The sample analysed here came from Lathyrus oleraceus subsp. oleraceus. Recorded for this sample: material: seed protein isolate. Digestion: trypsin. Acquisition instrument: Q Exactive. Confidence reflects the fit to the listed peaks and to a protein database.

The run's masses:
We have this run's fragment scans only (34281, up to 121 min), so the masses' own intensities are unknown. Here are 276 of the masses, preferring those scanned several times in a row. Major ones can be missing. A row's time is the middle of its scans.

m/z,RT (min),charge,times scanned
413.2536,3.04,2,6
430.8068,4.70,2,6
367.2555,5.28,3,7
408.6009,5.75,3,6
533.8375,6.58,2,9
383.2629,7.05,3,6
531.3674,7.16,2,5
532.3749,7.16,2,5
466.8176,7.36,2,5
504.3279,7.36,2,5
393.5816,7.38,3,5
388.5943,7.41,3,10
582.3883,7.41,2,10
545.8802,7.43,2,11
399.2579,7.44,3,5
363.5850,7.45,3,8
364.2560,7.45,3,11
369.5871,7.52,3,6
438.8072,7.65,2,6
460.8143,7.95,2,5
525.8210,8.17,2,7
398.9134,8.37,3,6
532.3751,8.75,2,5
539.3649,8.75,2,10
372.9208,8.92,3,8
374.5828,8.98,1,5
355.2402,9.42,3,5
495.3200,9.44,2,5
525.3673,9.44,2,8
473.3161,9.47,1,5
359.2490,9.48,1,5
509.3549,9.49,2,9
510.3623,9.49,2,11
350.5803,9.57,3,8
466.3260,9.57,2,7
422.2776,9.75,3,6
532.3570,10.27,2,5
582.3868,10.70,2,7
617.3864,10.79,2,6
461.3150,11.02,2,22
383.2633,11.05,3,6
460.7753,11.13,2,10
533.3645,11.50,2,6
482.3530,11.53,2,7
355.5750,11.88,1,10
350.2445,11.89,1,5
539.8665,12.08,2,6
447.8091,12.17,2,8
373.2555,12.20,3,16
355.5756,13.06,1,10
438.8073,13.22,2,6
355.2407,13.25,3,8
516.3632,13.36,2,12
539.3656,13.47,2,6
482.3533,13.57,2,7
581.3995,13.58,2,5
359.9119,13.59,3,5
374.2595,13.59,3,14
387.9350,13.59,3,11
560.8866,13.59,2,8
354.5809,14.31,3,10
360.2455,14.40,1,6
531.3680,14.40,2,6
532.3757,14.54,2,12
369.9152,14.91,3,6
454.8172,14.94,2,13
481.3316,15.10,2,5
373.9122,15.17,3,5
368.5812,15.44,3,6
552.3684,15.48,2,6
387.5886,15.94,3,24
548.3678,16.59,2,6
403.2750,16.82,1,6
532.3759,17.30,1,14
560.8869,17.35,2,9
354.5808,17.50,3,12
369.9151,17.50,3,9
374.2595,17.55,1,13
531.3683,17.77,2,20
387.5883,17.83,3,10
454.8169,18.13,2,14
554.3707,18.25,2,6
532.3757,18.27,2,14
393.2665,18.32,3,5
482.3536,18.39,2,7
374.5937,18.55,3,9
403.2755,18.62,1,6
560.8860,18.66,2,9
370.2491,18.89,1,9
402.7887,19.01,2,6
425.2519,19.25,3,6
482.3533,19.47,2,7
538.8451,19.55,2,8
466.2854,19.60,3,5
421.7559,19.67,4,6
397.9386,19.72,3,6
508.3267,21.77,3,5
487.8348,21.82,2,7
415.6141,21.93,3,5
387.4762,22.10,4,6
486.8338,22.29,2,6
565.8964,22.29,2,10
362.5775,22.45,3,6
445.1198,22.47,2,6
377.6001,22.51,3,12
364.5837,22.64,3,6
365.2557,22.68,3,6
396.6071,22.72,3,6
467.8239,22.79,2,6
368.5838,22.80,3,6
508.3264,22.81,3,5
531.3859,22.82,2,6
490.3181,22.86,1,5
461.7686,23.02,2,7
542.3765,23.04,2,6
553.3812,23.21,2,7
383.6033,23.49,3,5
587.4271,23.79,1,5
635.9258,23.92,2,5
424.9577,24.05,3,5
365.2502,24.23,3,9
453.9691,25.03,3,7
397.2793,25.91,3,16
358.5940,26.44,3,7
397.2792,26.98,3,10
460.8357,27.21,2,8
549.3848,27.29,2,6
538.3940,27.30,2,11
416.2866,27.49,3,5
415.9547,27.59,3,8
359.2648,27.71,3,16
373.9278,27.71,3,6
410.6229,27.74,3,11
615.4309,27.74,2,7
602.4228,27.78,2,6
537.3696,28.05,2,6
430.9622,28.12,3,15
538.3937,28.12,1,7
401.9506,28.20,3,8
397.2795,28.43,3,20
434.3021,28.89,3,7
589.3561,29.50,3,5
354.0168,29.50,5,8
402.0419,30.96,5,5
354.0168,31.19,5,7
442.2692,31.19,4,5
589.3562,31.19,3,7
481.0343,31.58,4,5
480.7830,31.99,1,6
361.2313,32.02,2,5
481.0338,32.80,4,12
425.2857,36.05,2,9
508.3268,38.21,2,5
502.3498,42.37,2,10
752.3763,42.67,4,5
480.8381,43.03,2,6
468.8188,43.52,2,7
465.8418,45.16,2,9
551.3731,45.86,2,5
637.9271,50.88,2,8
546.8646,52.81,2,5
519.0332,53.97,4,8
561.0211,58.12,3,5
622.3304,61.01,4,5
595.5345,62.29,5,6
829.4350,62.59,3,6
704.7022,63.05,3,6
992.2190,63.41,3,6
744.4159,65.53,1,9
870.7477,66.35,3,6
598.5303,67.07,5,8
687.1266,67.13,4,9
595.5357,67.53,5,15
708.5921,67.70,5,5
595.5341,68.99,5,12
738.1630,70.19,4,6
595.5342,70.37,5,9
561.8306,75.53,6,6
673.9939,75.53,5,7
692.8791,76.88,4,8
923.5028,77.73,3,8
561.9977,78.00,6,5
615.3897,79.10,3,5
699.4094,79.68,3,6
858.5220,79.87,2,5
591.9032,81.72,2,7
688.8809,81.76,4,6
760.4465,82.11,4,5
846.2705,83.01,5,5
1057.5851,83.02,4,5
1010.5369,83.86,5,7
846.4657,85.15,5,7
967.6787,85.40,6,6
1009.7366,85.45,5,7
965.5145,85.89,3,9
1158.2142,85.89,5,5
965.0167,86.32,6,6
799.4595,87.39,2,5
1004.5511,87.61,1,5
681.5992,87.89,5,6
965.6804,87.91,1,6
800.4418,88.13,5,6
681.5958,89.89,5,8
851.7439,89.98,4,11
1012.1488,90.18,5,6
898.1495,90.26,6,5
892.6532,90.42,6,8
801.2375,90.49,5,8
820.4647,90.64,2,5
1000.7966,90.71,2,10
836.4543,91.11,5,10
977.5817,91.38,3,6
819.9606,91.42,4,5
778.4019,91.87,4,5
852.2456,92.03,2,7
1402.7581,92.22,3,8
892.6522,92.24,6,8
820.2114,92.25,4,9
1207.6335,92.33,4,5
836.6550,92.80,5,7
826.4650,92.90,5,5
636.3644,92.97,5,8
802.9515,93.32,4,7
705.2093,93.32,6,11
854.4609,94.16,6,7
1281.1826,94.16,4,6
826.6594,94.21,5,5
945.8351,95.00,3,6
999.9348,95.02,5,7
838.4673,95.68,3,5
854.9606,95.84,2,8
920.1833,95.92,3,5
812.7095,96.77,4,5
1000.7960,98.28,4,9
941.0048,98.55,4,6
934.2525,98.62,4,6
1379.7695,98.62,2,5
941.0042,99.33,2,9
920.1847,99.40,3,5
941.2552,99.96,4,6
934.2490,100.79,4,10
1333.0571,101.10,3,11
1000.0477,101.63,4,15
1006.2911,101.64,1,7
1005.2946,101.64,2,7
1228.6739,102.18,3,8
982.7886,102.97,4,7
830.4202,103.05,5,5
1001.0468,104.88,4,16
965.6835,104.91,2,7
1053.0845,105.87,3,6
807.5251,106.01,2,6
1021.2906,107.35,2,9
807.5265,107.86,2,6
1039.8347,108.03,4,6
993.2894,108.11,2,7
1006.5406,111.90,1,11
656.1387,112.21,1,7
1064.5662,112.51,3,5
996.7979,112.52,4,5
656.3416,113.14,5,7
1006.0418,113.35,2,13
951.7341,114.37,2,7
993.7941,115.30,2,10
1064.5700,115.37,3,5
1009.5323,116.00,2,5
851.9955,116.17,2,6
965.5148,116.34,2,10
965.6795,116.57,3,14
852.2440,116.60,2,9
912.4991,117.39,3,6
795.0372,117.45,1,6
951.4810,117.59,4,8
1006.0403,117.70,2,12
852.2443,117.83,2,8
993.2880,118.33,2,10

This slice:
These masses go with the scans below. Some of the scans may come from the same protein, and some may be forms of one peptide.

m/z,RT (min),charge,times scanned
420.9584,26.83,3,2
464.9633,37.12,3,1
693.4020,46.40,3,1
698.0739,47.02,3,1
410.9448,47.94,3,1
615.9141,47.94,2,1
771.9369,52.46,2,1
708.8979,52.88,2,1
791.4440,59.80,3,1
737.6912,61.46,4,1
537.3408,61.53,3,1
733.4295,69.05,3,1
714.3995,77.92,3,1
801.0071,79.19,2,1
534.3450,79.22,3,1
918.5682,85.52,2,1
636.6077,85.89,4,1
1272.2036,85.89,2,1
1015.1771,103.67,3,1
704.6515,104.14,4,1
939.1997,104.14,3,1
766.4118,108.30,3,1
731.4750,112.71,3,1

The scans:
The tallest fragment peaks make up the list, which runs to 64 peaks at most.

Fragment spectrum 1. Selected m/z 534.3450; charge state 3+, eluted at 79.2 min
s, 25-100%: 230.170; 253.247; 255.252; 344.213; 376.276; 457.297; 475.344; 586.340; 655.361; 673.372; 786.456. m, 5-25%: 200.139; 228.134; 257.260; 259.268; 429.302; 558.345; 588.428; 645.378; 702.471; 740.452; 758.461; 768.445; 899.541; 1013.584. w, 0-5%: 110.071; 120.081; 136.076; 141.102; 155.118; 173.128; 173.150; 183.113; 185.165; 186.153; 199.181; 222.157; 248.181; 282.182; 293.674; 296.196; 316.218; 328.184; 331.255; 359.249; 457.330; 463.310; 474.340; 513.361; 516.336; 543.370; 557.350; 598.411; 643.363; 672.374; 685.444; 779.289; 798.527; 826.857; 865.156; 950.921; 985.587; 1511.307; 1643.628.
Ranking: {"(tmt)-NIESLINLVK(tmt)": "90%"}
Source protein: Soyasaponin III rhamnosyltransferase (KIW84_015765, A0A9D5H1C9)
Fragment ions: y1 376.276, y2 475.344, y3 588.428, y4 702.471, b1 344.213, b2 457.297, b3 586.340, b4 673.372, b5 786.456, b6 899.541, b7 1013.584, y1-NH3 359.249, y4-NH3 685.444, y5-NH3 798.527, b4-H2O 655.361, b5-H2O 768.445, a1 316.218, a2 429.302, a3 558.345, a4 645.378, a5 758.461, a7 985.587, IN-CO internal 200.139, IN internal 228.134, intact tag 230.170

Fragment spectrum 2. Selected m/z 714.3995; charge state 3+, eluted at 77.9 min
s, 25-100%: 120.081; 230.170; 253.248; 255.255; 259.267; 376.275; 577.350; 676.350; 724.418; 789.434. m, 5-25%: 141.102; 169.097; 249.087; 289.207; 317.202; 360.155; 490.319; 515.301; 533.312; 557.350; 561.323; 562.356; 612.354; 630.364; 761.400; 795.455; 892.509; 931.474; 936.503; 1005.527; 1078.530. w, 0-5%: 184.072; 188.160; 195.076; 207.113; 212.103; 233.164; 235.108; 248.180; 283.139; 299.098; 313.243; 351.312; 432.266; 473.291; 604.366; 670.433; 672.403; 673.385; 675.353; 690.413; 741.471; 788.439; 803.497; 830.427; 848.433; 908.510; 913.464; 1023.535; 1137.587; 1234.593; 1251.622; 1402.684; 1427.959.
Ranking: {"(tmt)-TTTPMSTELFLQWK(tmt)": "99%"}
Source protein: C3H1-type domain-containing protein (KIW84_061898, A0A9D5A4U1)
Fragment ions: y1 376.275, y2 562.356, y3 690.413, y4 803.497, b2 432.266, b3 533.312, b4 630.364, b5 761.400, b6 848.433, b8 1078.530, y3-H2O 672.403, y3-NH3 673.385, b3-H2O 515.301, b4-H2O 612.354, b6-H2O 830.427, b7-H2O 931.474, imm. F 120.081, intact tag 230.170

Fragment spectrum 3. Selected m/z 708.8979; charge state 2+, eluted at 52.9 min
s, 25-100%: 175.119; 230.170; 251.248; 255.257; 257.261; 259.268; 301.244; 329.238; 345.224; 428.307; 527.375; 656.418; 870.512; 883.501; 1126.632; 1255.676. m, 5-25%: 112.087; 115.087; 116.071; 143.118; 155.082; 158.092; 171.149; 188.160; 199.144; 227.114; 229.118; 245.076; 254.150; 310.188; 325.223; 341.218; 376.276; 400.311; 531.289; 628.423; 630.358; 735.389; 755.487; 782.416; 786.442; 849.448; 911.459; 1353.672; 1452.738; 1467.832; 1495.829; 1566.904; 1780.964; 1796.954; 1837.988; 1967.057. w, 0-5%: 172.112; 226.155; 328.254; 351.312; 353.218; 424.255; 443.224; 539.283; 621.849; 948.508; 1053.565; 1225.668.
Ranking: unidentified
Part of the spectrum fits: (tmt)-VVVEVDESRPGVVADGLR/3 at m/z 709.07, with y1 175.119, y3 345.224, b2 428.307, b3 527.375, y5 531.289, y6 630.358, b4 656.418, b5 755.487, y8 786.442, b6 870.512, y9 883.501, y11 1126.632, y12 1255.676, b12 1495.829, b15 1780.964, y17 1796.954, b16 1837.988

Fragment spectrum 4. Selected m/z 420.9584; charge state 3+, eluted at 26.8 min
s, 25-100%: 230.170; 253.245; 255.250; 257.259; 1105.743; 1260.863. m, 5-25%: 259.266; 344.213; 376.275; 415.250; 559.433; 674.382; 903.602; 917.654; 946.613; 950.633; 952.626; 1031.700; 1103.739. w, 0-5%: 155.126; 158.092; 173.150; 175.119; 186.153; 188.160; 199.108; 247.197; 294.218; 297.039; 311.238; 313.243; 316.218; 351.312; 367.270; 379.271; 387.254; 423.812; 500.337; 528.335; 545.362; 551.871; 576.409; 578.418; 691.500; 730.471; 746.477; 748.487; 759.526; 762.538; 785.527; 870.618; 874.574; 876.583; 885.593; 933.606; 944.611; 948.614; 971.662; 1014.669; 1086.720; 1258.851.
Ranking: unidentified

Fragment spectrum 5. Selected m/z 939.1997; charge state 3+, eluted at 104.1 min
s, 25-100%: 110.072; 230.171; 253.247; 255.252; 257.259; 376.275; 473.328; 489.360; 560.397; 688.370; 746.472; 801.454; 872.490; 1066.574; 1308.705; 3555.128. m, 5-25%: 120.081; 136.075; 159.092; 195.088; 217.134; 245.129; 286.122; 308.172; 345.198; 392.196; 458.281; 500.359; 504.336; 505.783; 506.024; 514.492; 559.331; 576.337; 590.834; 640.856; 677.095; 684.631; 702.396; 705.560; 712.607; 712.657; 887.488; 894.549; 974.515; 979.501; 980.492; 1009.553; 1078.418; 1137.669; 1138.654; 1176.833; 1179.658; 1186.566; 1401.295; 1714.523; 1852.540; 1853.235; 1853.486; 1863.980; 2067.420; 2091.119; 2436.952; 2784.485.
Ranking: {"(tmt)-DLTELAHGIELSGLPFFWALK(tmt)": "99%"}
Source protein: Soyasaponin III rhamnosyltransferase (KIW84_015765, A0A9D5H1C9)
Fragment ions: y1 376.275, y2 489.360, y3 560.397, y4 746.472, y7 1137.669, b1 345.198, b2 458.281, b3 559.331, b4 688.370, b5 801.454, b6 872.490, b7 1009.553, b8 1066.574, b9 1179.658, b10 1308.705, b11-H2O++ 702.396, HG internal 195.088, PF-CO internal 217.134, PF internal 245.129, HGI internal 308.172, PFF internal 392.196, imm. H 110.072, imm. F 120.081, imm. W 159.092, intact tag 230.171

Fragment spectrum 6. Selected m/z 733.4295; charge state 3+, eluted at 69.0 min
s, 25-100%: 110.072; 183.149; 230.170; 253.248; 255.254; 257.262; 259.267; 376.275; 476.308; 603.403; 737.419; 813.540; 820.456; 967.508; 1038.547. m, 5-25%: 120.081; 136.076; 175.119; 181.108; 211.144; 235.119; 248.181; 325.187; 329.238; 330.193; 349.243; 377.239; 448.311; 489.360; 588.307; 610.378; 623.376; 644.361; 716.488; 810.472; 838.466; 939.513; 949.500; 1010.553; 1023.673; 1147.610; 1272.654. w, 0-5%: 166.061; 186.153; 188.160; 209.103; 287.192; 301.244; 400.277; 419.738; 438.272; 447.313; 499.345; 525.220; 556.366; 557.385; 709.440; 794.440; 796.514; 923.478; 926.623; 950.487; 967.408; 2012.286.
Ranking: {"(tmt)-FVFNTEAHPIPINLK(tmt)": "99%"}
Source protein: alpha-1,2-Mannosidase (KIW84_015077, A0A9D5H091)
Fragment ions: y1 376.275, y2 489.360, y3 603.403, y4 716.488, y5 813.540, y6 926.623, y7 1023.673, b1 377.239, b2 476.308, b3 623.376, b4 737.419, b5 838.466, b6 967.508, b7 1038.547, b8++ 588.307, b9 1272.654, y5-NH3 796.514, b5-H2O 820.456, b6-H2O 949.500, b6-NH3 950.487, a1 349.243, a2 448.311, a5 810.472, a6 939.513, a7 1010.553, AH-CO internal 181.108, PI-CO internal 183.149, AH internal 209.103, PI internal 211.144, HP internal 235.119, PIN internal 325.187, IPIN internal 438.272, imm. H 110.072, imm. F 120.081, intact tag 230.170

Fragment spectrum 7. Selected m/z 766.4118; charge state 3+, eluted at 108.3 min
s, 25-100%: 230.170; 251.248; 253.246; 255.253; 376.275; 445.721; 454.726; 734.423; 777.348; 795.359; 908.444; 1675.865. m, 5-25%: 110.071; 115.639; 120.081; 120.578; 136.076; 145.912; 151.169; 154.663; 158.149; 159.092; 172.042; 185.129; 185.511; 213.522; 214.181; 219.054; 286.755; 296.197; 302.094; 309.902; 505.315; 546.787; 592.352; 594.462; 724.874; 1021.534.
Ranking: {"[+229.1629]-SELC[+45.9877]SLIAELASAAASEK[+229.1629]": "90%"}
Source protein: Uncharacterized protein (KIW84_076910, A0A9D5A2Z1)
Fragment ions: y1 376.275, y2 505.315, y3 592.352, y5 734.423, b5 795.359, b6 908.444, b7 1021.534, b5-H2O 777.348, intact tag 230.170

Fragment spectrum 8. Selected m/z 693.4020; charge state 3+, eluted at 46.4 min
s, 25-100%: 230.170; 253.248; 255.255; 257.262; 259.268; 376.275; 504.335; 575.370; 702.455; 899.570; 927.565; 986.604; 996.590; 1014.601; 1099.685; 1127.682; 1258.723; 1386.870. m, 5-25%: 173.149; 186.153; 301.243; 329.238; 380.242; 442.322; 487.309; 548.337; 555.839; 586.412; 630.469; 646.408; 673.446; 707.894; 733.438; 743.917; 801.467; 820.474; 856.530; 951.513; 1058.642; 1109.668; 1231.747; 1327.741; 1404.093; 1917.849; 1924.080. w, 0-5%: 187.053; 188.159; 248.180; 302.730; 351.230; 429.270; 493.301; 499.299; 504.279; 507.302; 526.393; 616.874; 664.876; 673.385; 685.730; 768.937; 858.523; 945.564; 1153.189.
Ranking: {"(tmt)-K(tmt)DGPASLMSSAAQK(tmt)": "99%"}
Source protein: a variant or close relative of SMP domain-containing protein (KIW84_056656, A0A9D4X143)
Fragment ions: y1 376.275, y2 504.335, y3 575.370, y4 646.408, y5 733.438, y6 820.474, y7 951.513, b2 702.455, b3++ 380.242, b4 856.530, b5 927.565, b6 1014.601, b7 1127.682, b8 1258.723, b9++ 673.385, y2-NH3 487.309, b6-H2O 996.590, b7-H2O 1109.668, b9-H2O 1327.741, b10-H2O++ 707.894, a5 899.570, a6 986.604, a7 1099.685, intact tag 230.170

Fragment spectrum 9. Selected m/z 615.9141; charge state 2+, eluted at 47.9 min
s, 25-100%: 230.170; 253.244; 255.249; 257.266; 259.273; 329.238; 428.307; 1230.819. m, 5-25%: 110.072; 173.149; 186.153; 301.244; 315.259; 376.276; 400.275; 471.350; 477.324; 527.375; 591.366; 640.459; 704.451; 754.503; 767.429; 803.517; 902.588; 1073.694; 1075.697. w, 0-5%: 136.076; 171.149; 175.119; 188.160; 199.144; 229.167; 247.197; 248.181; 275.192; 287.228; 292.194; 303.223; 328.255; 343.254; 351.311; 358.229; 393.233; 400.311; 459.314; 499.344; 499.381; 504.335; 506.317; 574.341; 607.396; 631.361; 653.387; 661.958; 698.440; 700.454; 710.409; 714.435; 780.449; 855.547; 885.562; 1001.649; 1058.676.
Ranking: {"(tmt)-VVVLNTK(tmt)": "99%"}
Source protein: Cupin type-1 domain-containing protein (KIW84_076011, A0A9D5A2S6)
Fragment ions: y1 376.276, y2 477.324, y3 591.366, y4 704.451, y5 803.517, y6 902.588, b1 329.238, b2 428.307, b3 527.375, b4 640.459, b5 754.503, b6 855.547, y2-H2O 459.314, y3-NH3 574.341, y6-NH3 885.562, a1 301.244, a2 400.311, a3 499.381, precursor-NH3++ 607.396, precursor 1230.819, intact tag 230.170

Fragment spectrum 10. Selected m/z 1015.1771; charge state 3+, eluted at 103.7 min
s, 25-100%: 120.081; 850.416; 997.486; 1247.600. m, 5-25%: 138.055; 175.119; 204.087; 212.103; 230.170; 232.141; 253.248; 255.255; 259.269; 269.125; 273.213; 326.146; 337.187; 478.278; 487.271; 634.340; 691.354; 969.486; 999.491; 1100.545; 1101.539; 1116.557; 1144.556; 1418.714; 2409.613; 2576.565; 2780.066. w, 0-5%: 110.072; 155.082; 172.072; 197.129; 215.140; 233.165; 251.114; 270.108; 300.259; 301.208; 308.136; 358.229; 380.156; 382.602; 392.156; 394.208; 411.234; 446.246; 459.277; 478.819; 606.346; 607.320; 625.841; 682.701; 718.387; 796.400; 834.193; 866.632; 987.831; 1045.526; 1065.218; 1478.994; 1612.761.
Ranking: {"(tmt)-AGEFTDFFLTGPNGIFTGFSTEFVGR": "99%"}
Source protein: Cupin type-1 domain-containing protein (KIW84_076011, A0A9D5A2S6)
Fragment ions: y1 175.119, y2 232.141, y4 478.278, y5 607.320, y9 999.491, y10 1100.545, y11 1247.600, b1 301.208, b2 358.229, b3 487.271, b4 634.340, b6 850.416, b7 997.486, b8 1144.556, a1 273.213, a3 459.277, a4 606.346, a7 969.486, a8 1116.557, GP internal 155.082, NG internal 172.072, LT-H2O internal 197.129, PN internal 212.103, LT internal 215.140, GPN internal 269.125, GPNG internal 326.146, imm. F 120.081, intact tag 230.170, y10 M+1 1101.539

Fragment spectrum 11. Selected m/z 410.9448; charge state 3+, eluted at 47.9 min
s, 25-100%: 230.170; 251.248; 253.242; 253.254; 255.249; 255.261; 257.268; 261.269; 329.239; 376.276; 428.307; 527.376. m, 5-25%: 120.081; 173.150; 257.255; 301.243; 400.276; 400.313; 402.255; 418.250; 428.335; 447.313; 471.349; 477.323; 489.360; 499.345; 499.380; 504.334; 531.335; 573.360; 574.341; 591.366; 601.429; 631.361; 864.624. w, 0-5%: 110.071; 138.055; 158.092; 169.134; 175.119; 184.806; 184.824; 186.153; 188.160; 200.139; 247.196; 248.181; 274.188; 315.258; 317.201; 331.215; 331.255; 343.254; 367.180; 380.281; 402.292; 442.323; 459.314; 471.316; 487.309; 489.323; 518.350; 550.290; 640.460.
The same neutral mass as scan 9, in a different charge state and at about the same time. Shared peaks include that scan's b1, b2, b3, b4, y1, y2 and y3.
Ranking: {"(tmt)-VVVLNTK(tmt)": "99%"}
Source protein: Cupin type-1 domain-containing protein (KIW84_076011, A0A9D5A2S6)
Fragment ions: y1 376.276, y2 477.323, y3 591.366, b1 329.239, b2 428.307, b3 527.376, b4 640.460, y2-H2O 459.314, y3-H2O 573.360, y3-NH3 574.341, a1 301.243, a2 400.313, a3 499.380, intact tag 230.170

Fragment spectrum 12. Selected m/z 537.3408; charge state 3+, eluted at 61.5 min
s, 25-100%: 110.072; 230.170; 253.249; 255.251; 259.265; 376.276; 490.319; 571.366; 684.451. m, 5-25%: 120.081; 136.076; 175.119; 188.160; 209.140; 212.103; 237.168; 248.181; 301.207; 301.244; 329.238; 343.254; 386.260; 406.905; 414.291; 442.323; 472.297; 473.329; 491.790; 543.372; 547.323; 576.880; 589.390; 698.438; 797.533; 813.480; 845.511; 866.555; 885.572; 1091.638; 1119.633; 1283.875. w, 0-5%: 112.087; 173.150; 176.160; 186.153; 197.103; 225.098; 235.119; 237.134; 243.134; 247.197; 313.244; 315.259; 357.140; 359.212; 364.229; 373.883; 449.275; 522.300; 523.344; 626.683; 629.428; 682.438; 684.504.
Ranking: {"(tmt)-VLEILSHVNK(tmt)": "99%"}
Source protein: ARM repeat superfamily protein (KIW84_020607, A0A9D4Y5J2)
Fragment ions: y1 376.276, y2 490.319, y3 589.390, y5 813.480, b1 329.238, b2 442.323, b3 571.366, b4 684.451, b5 797.533, b6-H2O 866.555, a1 301.244, a3 543.372, imm. H 110.072, intact tag 230.170

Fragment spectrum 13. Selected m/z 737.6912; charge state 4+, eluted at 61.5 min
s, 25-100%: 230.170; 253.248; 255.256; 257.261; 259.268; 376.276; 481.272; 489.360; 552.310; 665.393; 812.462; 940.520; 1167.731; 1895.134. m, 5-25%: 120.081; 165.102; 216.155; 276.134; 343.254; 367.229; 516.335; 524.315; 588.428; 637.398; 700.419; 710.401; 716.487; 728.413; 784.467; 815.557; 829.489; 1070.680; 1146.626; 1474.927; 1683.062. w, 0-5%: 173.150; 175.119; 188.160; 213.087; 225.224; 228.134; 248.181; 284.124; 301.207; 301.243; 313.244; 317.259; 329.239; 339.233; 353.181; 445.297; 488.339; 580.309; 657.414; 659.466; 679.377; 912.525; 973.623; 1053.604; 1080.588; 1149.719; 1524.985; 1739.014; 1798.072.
Ranking: {"(tmt)-HNAIFQIPDASK(tmt)PPGTVGAVLK(tmt)": "99%"}
Source protein: GrpE protein homolog (KIW84_054875, A0A9D5AJ24)
Fragment ions: y1 376.276, y2 489.360, y3 588.428, y4 659.466, y5 716.487, y6 815.557, y8 973.623, y9 1070.680, y10 1167.731, y11 1524.985, y13 1683.062, y14 1798.072, y15 1895.134, b1 367.229, b2 481.272, b3 552.310, b4 665.393, b5 812.462, b6 940.520, b7 1053.604, y10-H2O 1149.719, a1 339.233, a3 524.315, a4 637.398, a5 784.467, a6 912.525, PD internal 213.087, VGA internal 228.134, FQ internal 276.134, PDA internal 284.124, PPGT internal 353.181, SK(tmt) internal 445.297, ASK(tmt) internal 516.335, PDASK(tmt) internal 728.413, imm. F 120.081, intact tag 230.170

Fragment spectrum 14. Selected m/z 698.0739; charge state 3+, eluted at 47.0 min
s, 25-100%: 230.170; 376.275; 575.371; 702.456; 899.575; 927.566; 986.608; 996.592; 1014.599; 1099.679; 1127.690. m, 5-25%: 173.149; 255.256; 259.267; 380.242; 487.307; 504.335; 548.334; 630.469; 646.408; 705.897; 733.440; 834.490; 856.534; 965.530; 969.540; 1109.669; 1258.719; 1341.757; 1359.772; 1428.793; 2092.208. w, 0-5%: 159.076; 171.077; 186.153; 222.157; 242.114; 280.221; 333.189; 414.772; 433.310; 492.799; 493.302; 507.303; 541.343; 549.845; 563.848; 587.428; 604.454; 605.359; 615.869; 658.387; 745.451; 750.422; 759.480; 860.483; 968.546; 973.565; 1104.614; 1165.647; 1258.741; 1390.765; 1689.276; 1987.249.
Ranking: {"(tmt)-K(tmt)DGPASLMTSAAQK(tmt)": "99%"}
Source protein: SMP domain-containing protein (KIW84_056656, A0A9D4X143)
Fragment ions: y1 376.275, y2 504.335, y3 575.371, y4 646.408, y5 733.440, y6 834.490, y7 965.530, y9 1165.647, y12 1390.765, b1 587.428, b2 702.456, b3 759.480, b3++ 380.242, b4 856.534, b5 927.566, b6 1014.599, b7 1127.690, b8 1258.719, b9 1359.772, y2-NH3 487.307, b6-H2O 996.592, b7-H2O 1109.669, b9-H2O 1341.757, b10-H2O 1428.793, b11-H2O++ 750.422, a5 899.575, a6 986.608, precursor 2092.208, AS internal 159.076, intact tag 230.170

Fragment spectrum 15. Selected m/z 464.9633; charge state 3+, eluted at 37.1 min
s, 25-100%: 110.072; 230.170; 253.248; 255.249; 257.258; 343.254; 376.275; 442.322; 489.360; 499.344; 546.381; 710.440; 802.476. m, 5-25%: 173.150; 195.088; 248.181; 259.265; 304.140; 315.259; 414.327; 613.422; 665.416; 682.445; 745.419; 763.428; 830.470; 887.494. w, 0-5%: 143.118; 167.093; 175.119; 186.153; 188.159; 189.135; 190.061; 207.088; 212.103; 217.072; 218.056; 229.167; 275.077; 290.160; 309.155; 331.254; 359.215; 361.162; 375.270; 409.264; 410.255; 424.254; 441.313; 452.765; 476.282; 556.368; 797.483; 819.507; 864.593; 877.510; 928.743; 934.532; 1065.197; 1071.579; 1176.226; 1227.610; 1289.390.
Ranking: {"(tmt)-LVGPNHGLK(tmt)": "99%"}
Source protein: Dolichyl-diphosphooligosaccharide--protein glycosyltransferase subunit 3B (KIW84_065677, A0A9D4WG49)
Fragment ions: y1 376.275, y2 489.360, y3 546.381, y5 797.483, y7++ 476.282, b1 343.254, b2 442.322, b3 499.344, b5 710.440, b6++ 424.254, b7++ 452.765, y6-NH3 877.510, y7-NH3 934.532, b6-NH3 830.470, b7-NH3 887.494, a1 315.259, a2 414.327, a5 682.445, HG-CO internal 167.093, HG internal 195.088, PN internal 212.103, imm. H 110.072, intact tag 230.170

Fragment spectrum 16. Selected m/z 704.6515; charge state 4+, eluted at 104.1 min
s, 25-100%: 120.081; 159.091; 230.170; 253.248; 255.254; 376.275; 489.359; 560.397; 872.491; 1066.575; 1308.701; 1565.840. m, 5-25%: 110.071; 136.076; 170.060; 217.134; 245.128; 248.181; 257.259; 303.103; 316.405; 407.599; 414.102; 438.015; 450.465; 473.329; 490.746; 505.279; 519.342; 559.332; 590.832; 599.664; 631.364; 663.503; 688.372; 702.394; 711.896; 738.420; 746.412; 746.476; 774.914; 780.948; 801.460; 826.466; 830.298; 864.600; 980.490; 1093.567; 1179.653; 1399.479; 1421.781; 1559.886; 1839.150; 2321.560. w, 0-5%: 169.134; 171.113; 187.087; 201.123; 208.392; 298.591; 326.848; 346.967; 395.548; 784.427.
Same neutral mass as scan 5, at another charge and at about the same time. Shared peaks include scan 5's b6, b8, b9, b10, y1, y2, y3 and y4.
Ranking: {"(tmt)-DLTELAHGIELSGLPFFWALK(tmt)": "99%"}
Source protein: Soyasaponin III rhamnosyltransferase (KIW84_015765, A0A9D5H1C9)
Fragment ions: y1 376.275, y2 489.359, y3 560.397, y4 746.476, b3 559.332, b4 688.372, b5 801.460, b6 872.491, b7++ 505.279, b8 1066.575, b9 1179.653, b10 1308.701, b11 1421.781, b13 1565.840, b11-H2O++ 702.394, GI internal 171.113, LS internal 201.123, PF-CO internal 217.134, PF internal 245.128, imm. H 110.071, imm. F 120.081, imm. W 159.091, intact tag 230.170

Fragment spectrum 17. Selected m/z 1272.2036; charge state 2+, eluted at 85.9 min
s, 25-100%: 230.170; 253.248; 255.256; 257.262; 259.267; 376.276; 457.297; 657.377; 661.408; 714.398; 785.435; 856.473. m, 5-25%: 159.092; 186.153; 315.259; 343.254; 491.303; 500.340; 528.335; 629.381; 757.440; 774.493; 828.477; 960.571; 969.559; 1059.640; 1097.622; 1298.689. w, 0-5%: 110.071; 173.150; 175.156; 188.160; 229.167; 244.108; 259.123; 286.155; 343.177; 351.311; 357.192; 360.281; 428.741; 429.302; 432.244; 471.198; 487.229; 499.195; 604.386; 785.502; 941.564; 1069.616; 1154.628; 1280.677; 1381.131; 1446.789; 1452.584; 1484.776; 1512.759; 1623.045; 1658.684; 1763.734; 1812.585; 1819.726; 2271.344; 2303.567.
Ranking: {"(tmt)-INAEGAALQGSGWVWLGLDK(tmt)": "99%"}
Source protein: Superoxide dismutase (KIW84_052142, A0A9D5AH16)
Fragment ions: y1 376.276, y2 491.303, y3 604.386, y4 661.408, y5 774.493, y6 960.571, y7 1059.640, y11 1446.789, b1 343.254, b2 457.297, b3 528.335, b4 657.377, b5 714.398, b6 785.435, b7 856.473, b8 969.559, b9 1097.622, b10 1154.628, b12 1298.689, b13 1484.776, b12-H2O 1280.677, a1 315.259, a2 429.302, a3 500.340, a4 629.381, a6 757.440, a7 828.477, a8 941.564, a9 1069.616, GW internal 244.108, WV internal 286.155, GWV internal 343.177, WLG internal 357.192, imm. W 159.092, intact tag 230.170

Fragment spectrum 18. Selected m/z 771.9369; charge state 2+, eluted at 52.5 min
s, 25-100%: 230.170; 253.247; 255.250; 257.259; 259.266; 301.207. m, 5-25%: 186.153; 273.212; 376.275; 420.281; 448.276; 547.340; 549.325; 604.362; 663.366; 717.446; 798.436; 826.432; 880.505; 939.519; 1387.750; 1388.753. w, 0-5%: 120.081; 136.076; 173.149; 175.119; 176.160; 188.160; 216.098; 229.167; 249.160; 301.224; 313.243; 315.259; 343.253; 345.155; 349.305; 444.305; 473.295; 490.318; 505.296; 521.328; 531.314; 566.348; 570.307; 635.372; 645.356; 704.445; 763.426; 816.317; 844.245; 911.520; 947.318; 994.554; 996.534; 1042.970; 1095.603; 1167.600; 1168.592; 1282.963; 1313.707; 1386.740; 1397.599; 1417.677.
Ranking: {"(tmt)-AFTNYLGGNK(tmt)": "99%"}
Source protein: S-formylglutathione hydrolase (KIW84_062752, A0A9D4W5V3)
Fragment ions: y1 376.275, y2 490.318, y3 547.340, y4 604.362, y5 717.446, y6 880.505, y7 994.554, y8 1095.603, b1 301.207, b2 448.276, b3 549.325, b4 663.366, b5 826.432, b6 939.519, b7 996.534, b9 1167.600, y2-NH3 473.295, b3-H2O 531.314, b4-H2O 645.356, a1 273.212, a2 420.281, a3 521.328, a4 635.372, a5 798.436, a6 911.520, precursor-NH3++ 763.426, imm. F 120.081, imm. Y 136.076, intact tag 230.170

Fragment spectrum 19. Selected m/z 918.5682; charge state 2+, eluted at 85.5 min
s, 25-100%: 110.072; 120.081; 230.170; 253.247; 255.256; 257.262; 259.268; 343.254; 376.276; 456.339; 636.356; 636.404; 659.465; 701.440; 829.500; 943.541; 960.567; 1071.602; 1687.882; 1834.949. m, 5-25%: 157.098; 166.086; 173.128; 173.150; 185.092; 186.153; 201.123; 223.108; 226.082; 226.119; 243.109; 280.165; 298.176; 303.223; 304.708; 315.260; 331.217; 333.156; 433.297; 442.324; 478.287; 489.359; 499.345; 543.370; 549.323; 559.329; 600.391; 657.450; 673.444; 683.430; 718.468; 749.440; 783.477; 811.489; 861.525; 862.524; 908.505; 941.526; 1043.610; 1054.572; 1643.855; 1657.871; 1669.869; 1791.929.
Ranking: unassigned

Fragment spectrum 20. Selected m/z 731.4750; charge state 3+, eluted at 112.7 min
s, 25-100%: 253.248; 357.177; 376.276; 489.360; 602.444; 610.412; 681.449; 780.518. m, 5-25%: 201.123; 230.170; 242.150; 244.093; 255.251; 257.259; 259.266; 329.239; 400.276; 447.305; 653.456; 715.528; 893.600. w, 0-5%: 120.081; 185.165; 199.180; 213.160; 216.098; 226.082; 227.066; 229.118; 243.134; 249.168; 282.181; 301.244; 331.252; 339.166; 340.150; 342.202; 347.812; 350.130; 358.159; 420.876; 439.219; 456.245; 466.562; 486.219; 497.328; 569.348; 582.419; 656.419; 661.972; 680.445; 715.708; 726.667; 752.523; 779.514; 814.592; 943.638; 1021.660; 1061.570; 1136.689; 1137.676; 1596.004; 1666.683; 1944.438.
Ranking: {"(tmt)-VAPLAVLQDLEVLLLK(tmt)": "99%"}
Source protein: ARM repeat superfamily protein (KIW84_020607, A0A9D4Y5J2)
Fragment ions: y1 376.276, y2 489.360, y3 602.444, y4 715.528, y5 814.592, y6 943.638, b1 329.239, b2 400.276, b3 497.328, b4 610.412, b5 681.449, b6 780.518, b7 893.600, b8 1021.660, b9 1136.689, a1 301.244, a4 582.419, a5 653.456, a6 752.523, VL-CO internal 185.165, DL-CO internal 201.123, VL internal 213.160, QD-CO internal 216.098, DL internal 229.118, LQ internal 242.150, LE internal 243.134, QD internal 244.093, APL internal 282.181, DLE-H2O internal 340.150, LEV internal 342.202, LQD internal 357.177, DLE internal 358.159, VLQD internal 456.245, QDLE internal 486.219, intact tag 230.170

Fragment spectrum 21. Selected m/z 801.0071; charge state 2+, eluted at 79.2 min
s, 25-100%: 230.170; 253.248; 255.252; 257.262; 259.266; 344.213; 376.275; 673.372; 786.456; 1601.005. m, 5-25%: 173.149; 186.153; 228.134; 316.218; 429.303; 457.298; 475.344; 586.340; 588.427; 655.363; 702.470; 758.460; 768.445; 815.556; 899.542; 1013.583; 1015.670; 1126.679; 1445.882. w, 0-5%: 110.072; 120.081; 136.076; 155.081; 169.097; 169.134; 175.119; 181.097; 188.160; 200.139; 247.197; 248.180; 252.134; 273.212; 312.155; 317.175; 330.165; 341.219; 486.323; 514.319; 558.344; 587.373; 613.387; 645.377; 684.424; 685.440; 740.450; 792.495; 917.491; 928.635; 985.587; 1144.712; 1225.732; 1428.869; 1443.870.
Same neutral mass as scan 1, at another charge and at about the same time. The peaks in common include that scan's b4, b5, b6, b7, y1, y2, y3 and y4.
Ranking: {"(tmt)-NIESLINLVK(tmt)": "99%"}
Source protein: Soyasaponin III rhamnosyltransferase (KIW84_015765, A0A9D5H1C9)
Fragment ions: y1 376.275, y2 475.344, y3 588.427, y4 702.470, y5 815.556, y6 928.635, y7 1015.670, y8 1144.712, b1 344.213, b2 457.298, b3 586.340, b4 673.372, b5 786.456, b6 899.542, b7 1013.583, b9 1225.732, y4-NH3 685.440, b4-H2O 655.363, b5-H2O 768.445, a1 316.218, a2 429.303, a3 558.344, a4 645.377, a5 758.460, a7 985.587, precursor-NH3++ 792.495, precursor 1601.005, IES-H2O internal 312.155, IES internal 330.165, LIN internal 341.219, intact tag 230.170

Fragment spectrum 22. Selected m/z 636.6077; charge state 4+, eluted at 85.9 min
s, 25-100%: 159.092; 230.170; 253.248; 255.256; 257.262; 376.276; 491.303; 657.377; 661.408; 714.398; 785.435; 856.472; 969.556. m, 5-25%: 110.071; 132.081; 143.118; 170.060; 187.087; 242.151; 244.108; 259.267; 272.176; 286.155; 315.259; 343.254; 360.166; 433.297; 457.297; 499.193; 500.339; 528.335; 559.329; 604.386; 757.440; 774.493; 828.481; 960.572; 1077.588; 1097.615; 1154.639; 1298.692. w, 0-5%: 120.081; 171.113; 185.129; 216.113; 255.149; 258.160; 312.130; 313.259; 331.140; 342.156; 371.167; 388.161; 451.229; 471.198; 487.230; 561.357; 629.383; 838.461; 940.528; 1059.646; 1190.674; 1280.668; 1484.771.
The same neutral mass as scan 17, at another charge and at about the same time. Shared peaks include scan 17's b13, y1, y2, y3, y4, y5, y6 and y7.
Ranking: {"(tmt)-INAEGAALQGSGWVWLGLDK(tmt)": "99%"}
Source protein: Superoxide dismutase (KIW84_052142, A0A9D5AH16)
Fragment ions: y1 376.276, y2 491.303, y3 604.386, y4 661.408, y5 774.493, y6 960.572, y7 1059.646, b1 343.254, b2 457.297, b3 528.335, b4 657.377, b5 714.398, b6 785.435, b7 856.472, b8 969.556, b9 1097.615, b10 1154.639, b12 1298.692, b13 1484.771, b7-H2O 838.461, a1 315.259, a3 500.339, a4 629.383, a6 757.440, a7 828.481, LG-CO internal 143.118, LG internal 171.113, AL internal 185.129, GW-CO internal 216.113, LQ internal 242.151, GW internal 244.108, WV-CO internal 258.160, WV internal 286.155, SGW internal 331.140, GSGW internal 388.161, imm. W 159.092, intact tag 230.170

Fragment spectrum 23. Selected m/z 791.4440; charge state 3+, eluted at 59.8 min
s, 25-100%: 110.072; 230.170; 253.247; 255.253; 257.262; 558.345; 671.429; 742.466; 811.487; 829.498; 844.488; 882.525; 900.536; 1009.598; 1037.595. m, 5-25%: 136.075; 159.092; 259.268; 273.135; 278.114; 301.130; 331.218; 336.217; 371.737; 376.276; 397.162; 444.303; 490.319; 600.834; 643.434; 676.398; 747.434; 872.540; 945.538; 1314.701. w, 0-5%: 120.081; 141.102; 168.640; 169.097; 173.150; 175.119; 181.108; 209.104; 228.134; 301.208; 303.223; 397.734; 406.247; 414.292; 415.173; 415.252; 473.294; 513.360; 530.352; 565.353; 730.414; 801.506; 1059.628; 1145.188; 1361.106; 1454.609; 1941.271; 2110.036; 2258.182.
Ranking: {"(tmt)-TLNIASAHYNITPAWNK(tmt)": "99%"}
Source protein: Soyasaponin III rhamnosyltransferase (KIW84_015765, A0A9D5H1C9)
Fragment ions: y1 376.276, y2 490.319, y3 676.398, y4 747.434, y5 844.488, y6 945.538, b1 331.218, b2 444.303, b3 558.345, b4 671.429, b5 742.466, b6 829.498, b7 900.536, b8 1037.595, b9++ 600.834, b10 1314.701, y2-NH3 473.294, y4-NH3 730.414, b6-H2O 811.487, b7-H2O 882.525, a1 303.223, a3 530.352, a4 643.434, a6 801.506, a7 872.540, a8 1009.598, PA-CO internal 141.102, PA internal 169.097, AH-CO internal 181.108, AH internal 209.104, LN internal 228.134, HY-CO internal 273.135, YN internal 278.114, HY internal 301.130, HYN internal 415.173, imm. H 110.072, imm. Y 136.075, imm. W 159.092, intact tag 230.170

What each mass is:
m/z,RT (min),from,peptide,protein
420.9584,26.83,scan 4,not assigned,-
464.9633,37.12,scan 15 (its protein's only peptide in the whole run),(tmt)-LVGPNHGLK(tmt),Dolichyl-diphosphooligosaccharide--protein glycosyltransferase subunit 3B (A0A9D4WG49) (rests on one peptide)
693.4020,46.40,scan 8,(tmt)-K(tmt)DGPASLMSSAAQK(tmt),a variant or close relative of SMP domain-containing protein (A0A9D4X143)
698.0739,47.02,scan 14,(tmt)-K(tmt)DGPASLMTSAAQK(tmt),SMP domain-containing protein (A0A9D4X143)
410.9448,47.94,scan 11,(tmt)-VVVLNTK(tmt),Cupin type-1 domain-containing protein (A0A9D5A2S6)
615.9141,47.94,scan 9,(tmt)-VVVLNTK(tmt),Cupin type-1 domain-containing protein (A0A9D5A2S6)
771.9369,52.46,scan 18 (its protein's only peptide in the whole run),(tmt)-AFTNYLGGNK(tmt),S-formylglutathione hydrolase (A0A9D4W5V3) (rests on one peptide)
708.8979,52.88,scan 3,not assigned,-
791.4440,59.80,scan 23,(tmt)-TLNIASAHYNITPAWNK(tmt),Soyasaponin III rhamnosyltransferase (A0A9D5H1C9)
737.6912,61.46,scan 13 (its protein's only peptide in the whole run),(tmt)-HNAIFQIPDASK(tmt)PPGTVGAVLK(tmt),GrpE protein homolog (A0A9D5AJ24) (rests on one peptide)
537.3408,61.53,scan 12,(tmt)-VLEILSHVNK(tmt),ARM repeat superfamily protein (A0A9D4Y5J2)
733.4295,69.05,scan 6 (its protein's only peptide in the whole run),(tmt)-FVFNTEAHPIPINLK(tmt),"alpha-1,2-Mannosidase (A0A9D5H091) (rests on one peptide)"
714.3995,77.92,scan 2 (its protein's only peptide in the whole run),(tmt)-TTTPMSTELFLQWK(tmt),C3H1-type domain-containing protein (A0A9D5A4U1) (rests on one peptide)
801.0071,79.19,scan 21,(tmt)-NIESLINLVK(tmt),Soyasaponin III rhamnosyltransferase (A0A9D5H1C9)
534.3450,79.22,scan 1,(tmt)-NIESLINLVK(tmt),Soyasaponin III rhamnosyltransferase (A0A9D5H1C9)
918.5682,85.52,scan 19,not assigned,-
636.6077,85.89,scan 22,(tmt)-INAEGAALQGSGWVWLGLDK(tmt),Superoxide dismutase (A0A9D5AH16)
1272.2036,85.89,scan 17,(tmt)-INAEGAALQGSGWVWLGLDK(tmt),Superoxide dismutase (A0A9D5AH16)
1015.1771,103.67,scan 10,(tmt)-AGEFTDFFLTGPNGIFTGFSTEFVGR,Cupin type-1 domain-containing protein (A0A9D5A2S6)
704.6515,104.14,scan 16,(tmt)-DLTELAHGIELSGLPFFWALK(tmt),Soyasaponin III rhamnosyltransferase (A0A9D5H1C9)
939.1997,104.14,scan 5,(tmt)-DLTELAHGIELSGLPFFWALK(tmt),Soyasaponin III rhamnosyltransferase (A0A9D5H1C9)
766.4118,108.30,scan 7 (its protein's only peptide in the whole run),[+229.1629]-SELC[+45.9877]SLIAELASAAASEK[+229.1629],Uncharacterized protein (A0A9D5A2Z1) (rests on one peptide)
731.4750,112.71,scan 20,(tmt)-VAPLAVLQDLEVLLLK(tmt),ARM repeat superfamily protein (A0A9D4Y5J2)

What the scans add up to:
- Scans 1, 5, 16, 21 and 23: 3 peptides of Soyasaponin III rhamnosyltransferase (KIW84_015765, A0A9D5H1C9). These scans cover residues 69-78, 143-159 and 305-325 of its 481 residues.
- Scans 8 and 14: 2 peptides of SMP domain-containing protein (KIW84_056656, A0A9D4X143) or of its close relatives.
- Scans 9, 10 and 11: 2 peptides of Cupin type-1 domain-containing protein (KIW84_076011, A0A9D5A2S6). These scans cover residues 122-147 and 207-213 of its 356 residues.
- Scans 12 and 20: 2 peptides of ARM repeat superfamily protein (KIW84_020607, A0A9D4Y5J2). These scans cover residues 67-76 and 457-472 of its 1932 residues.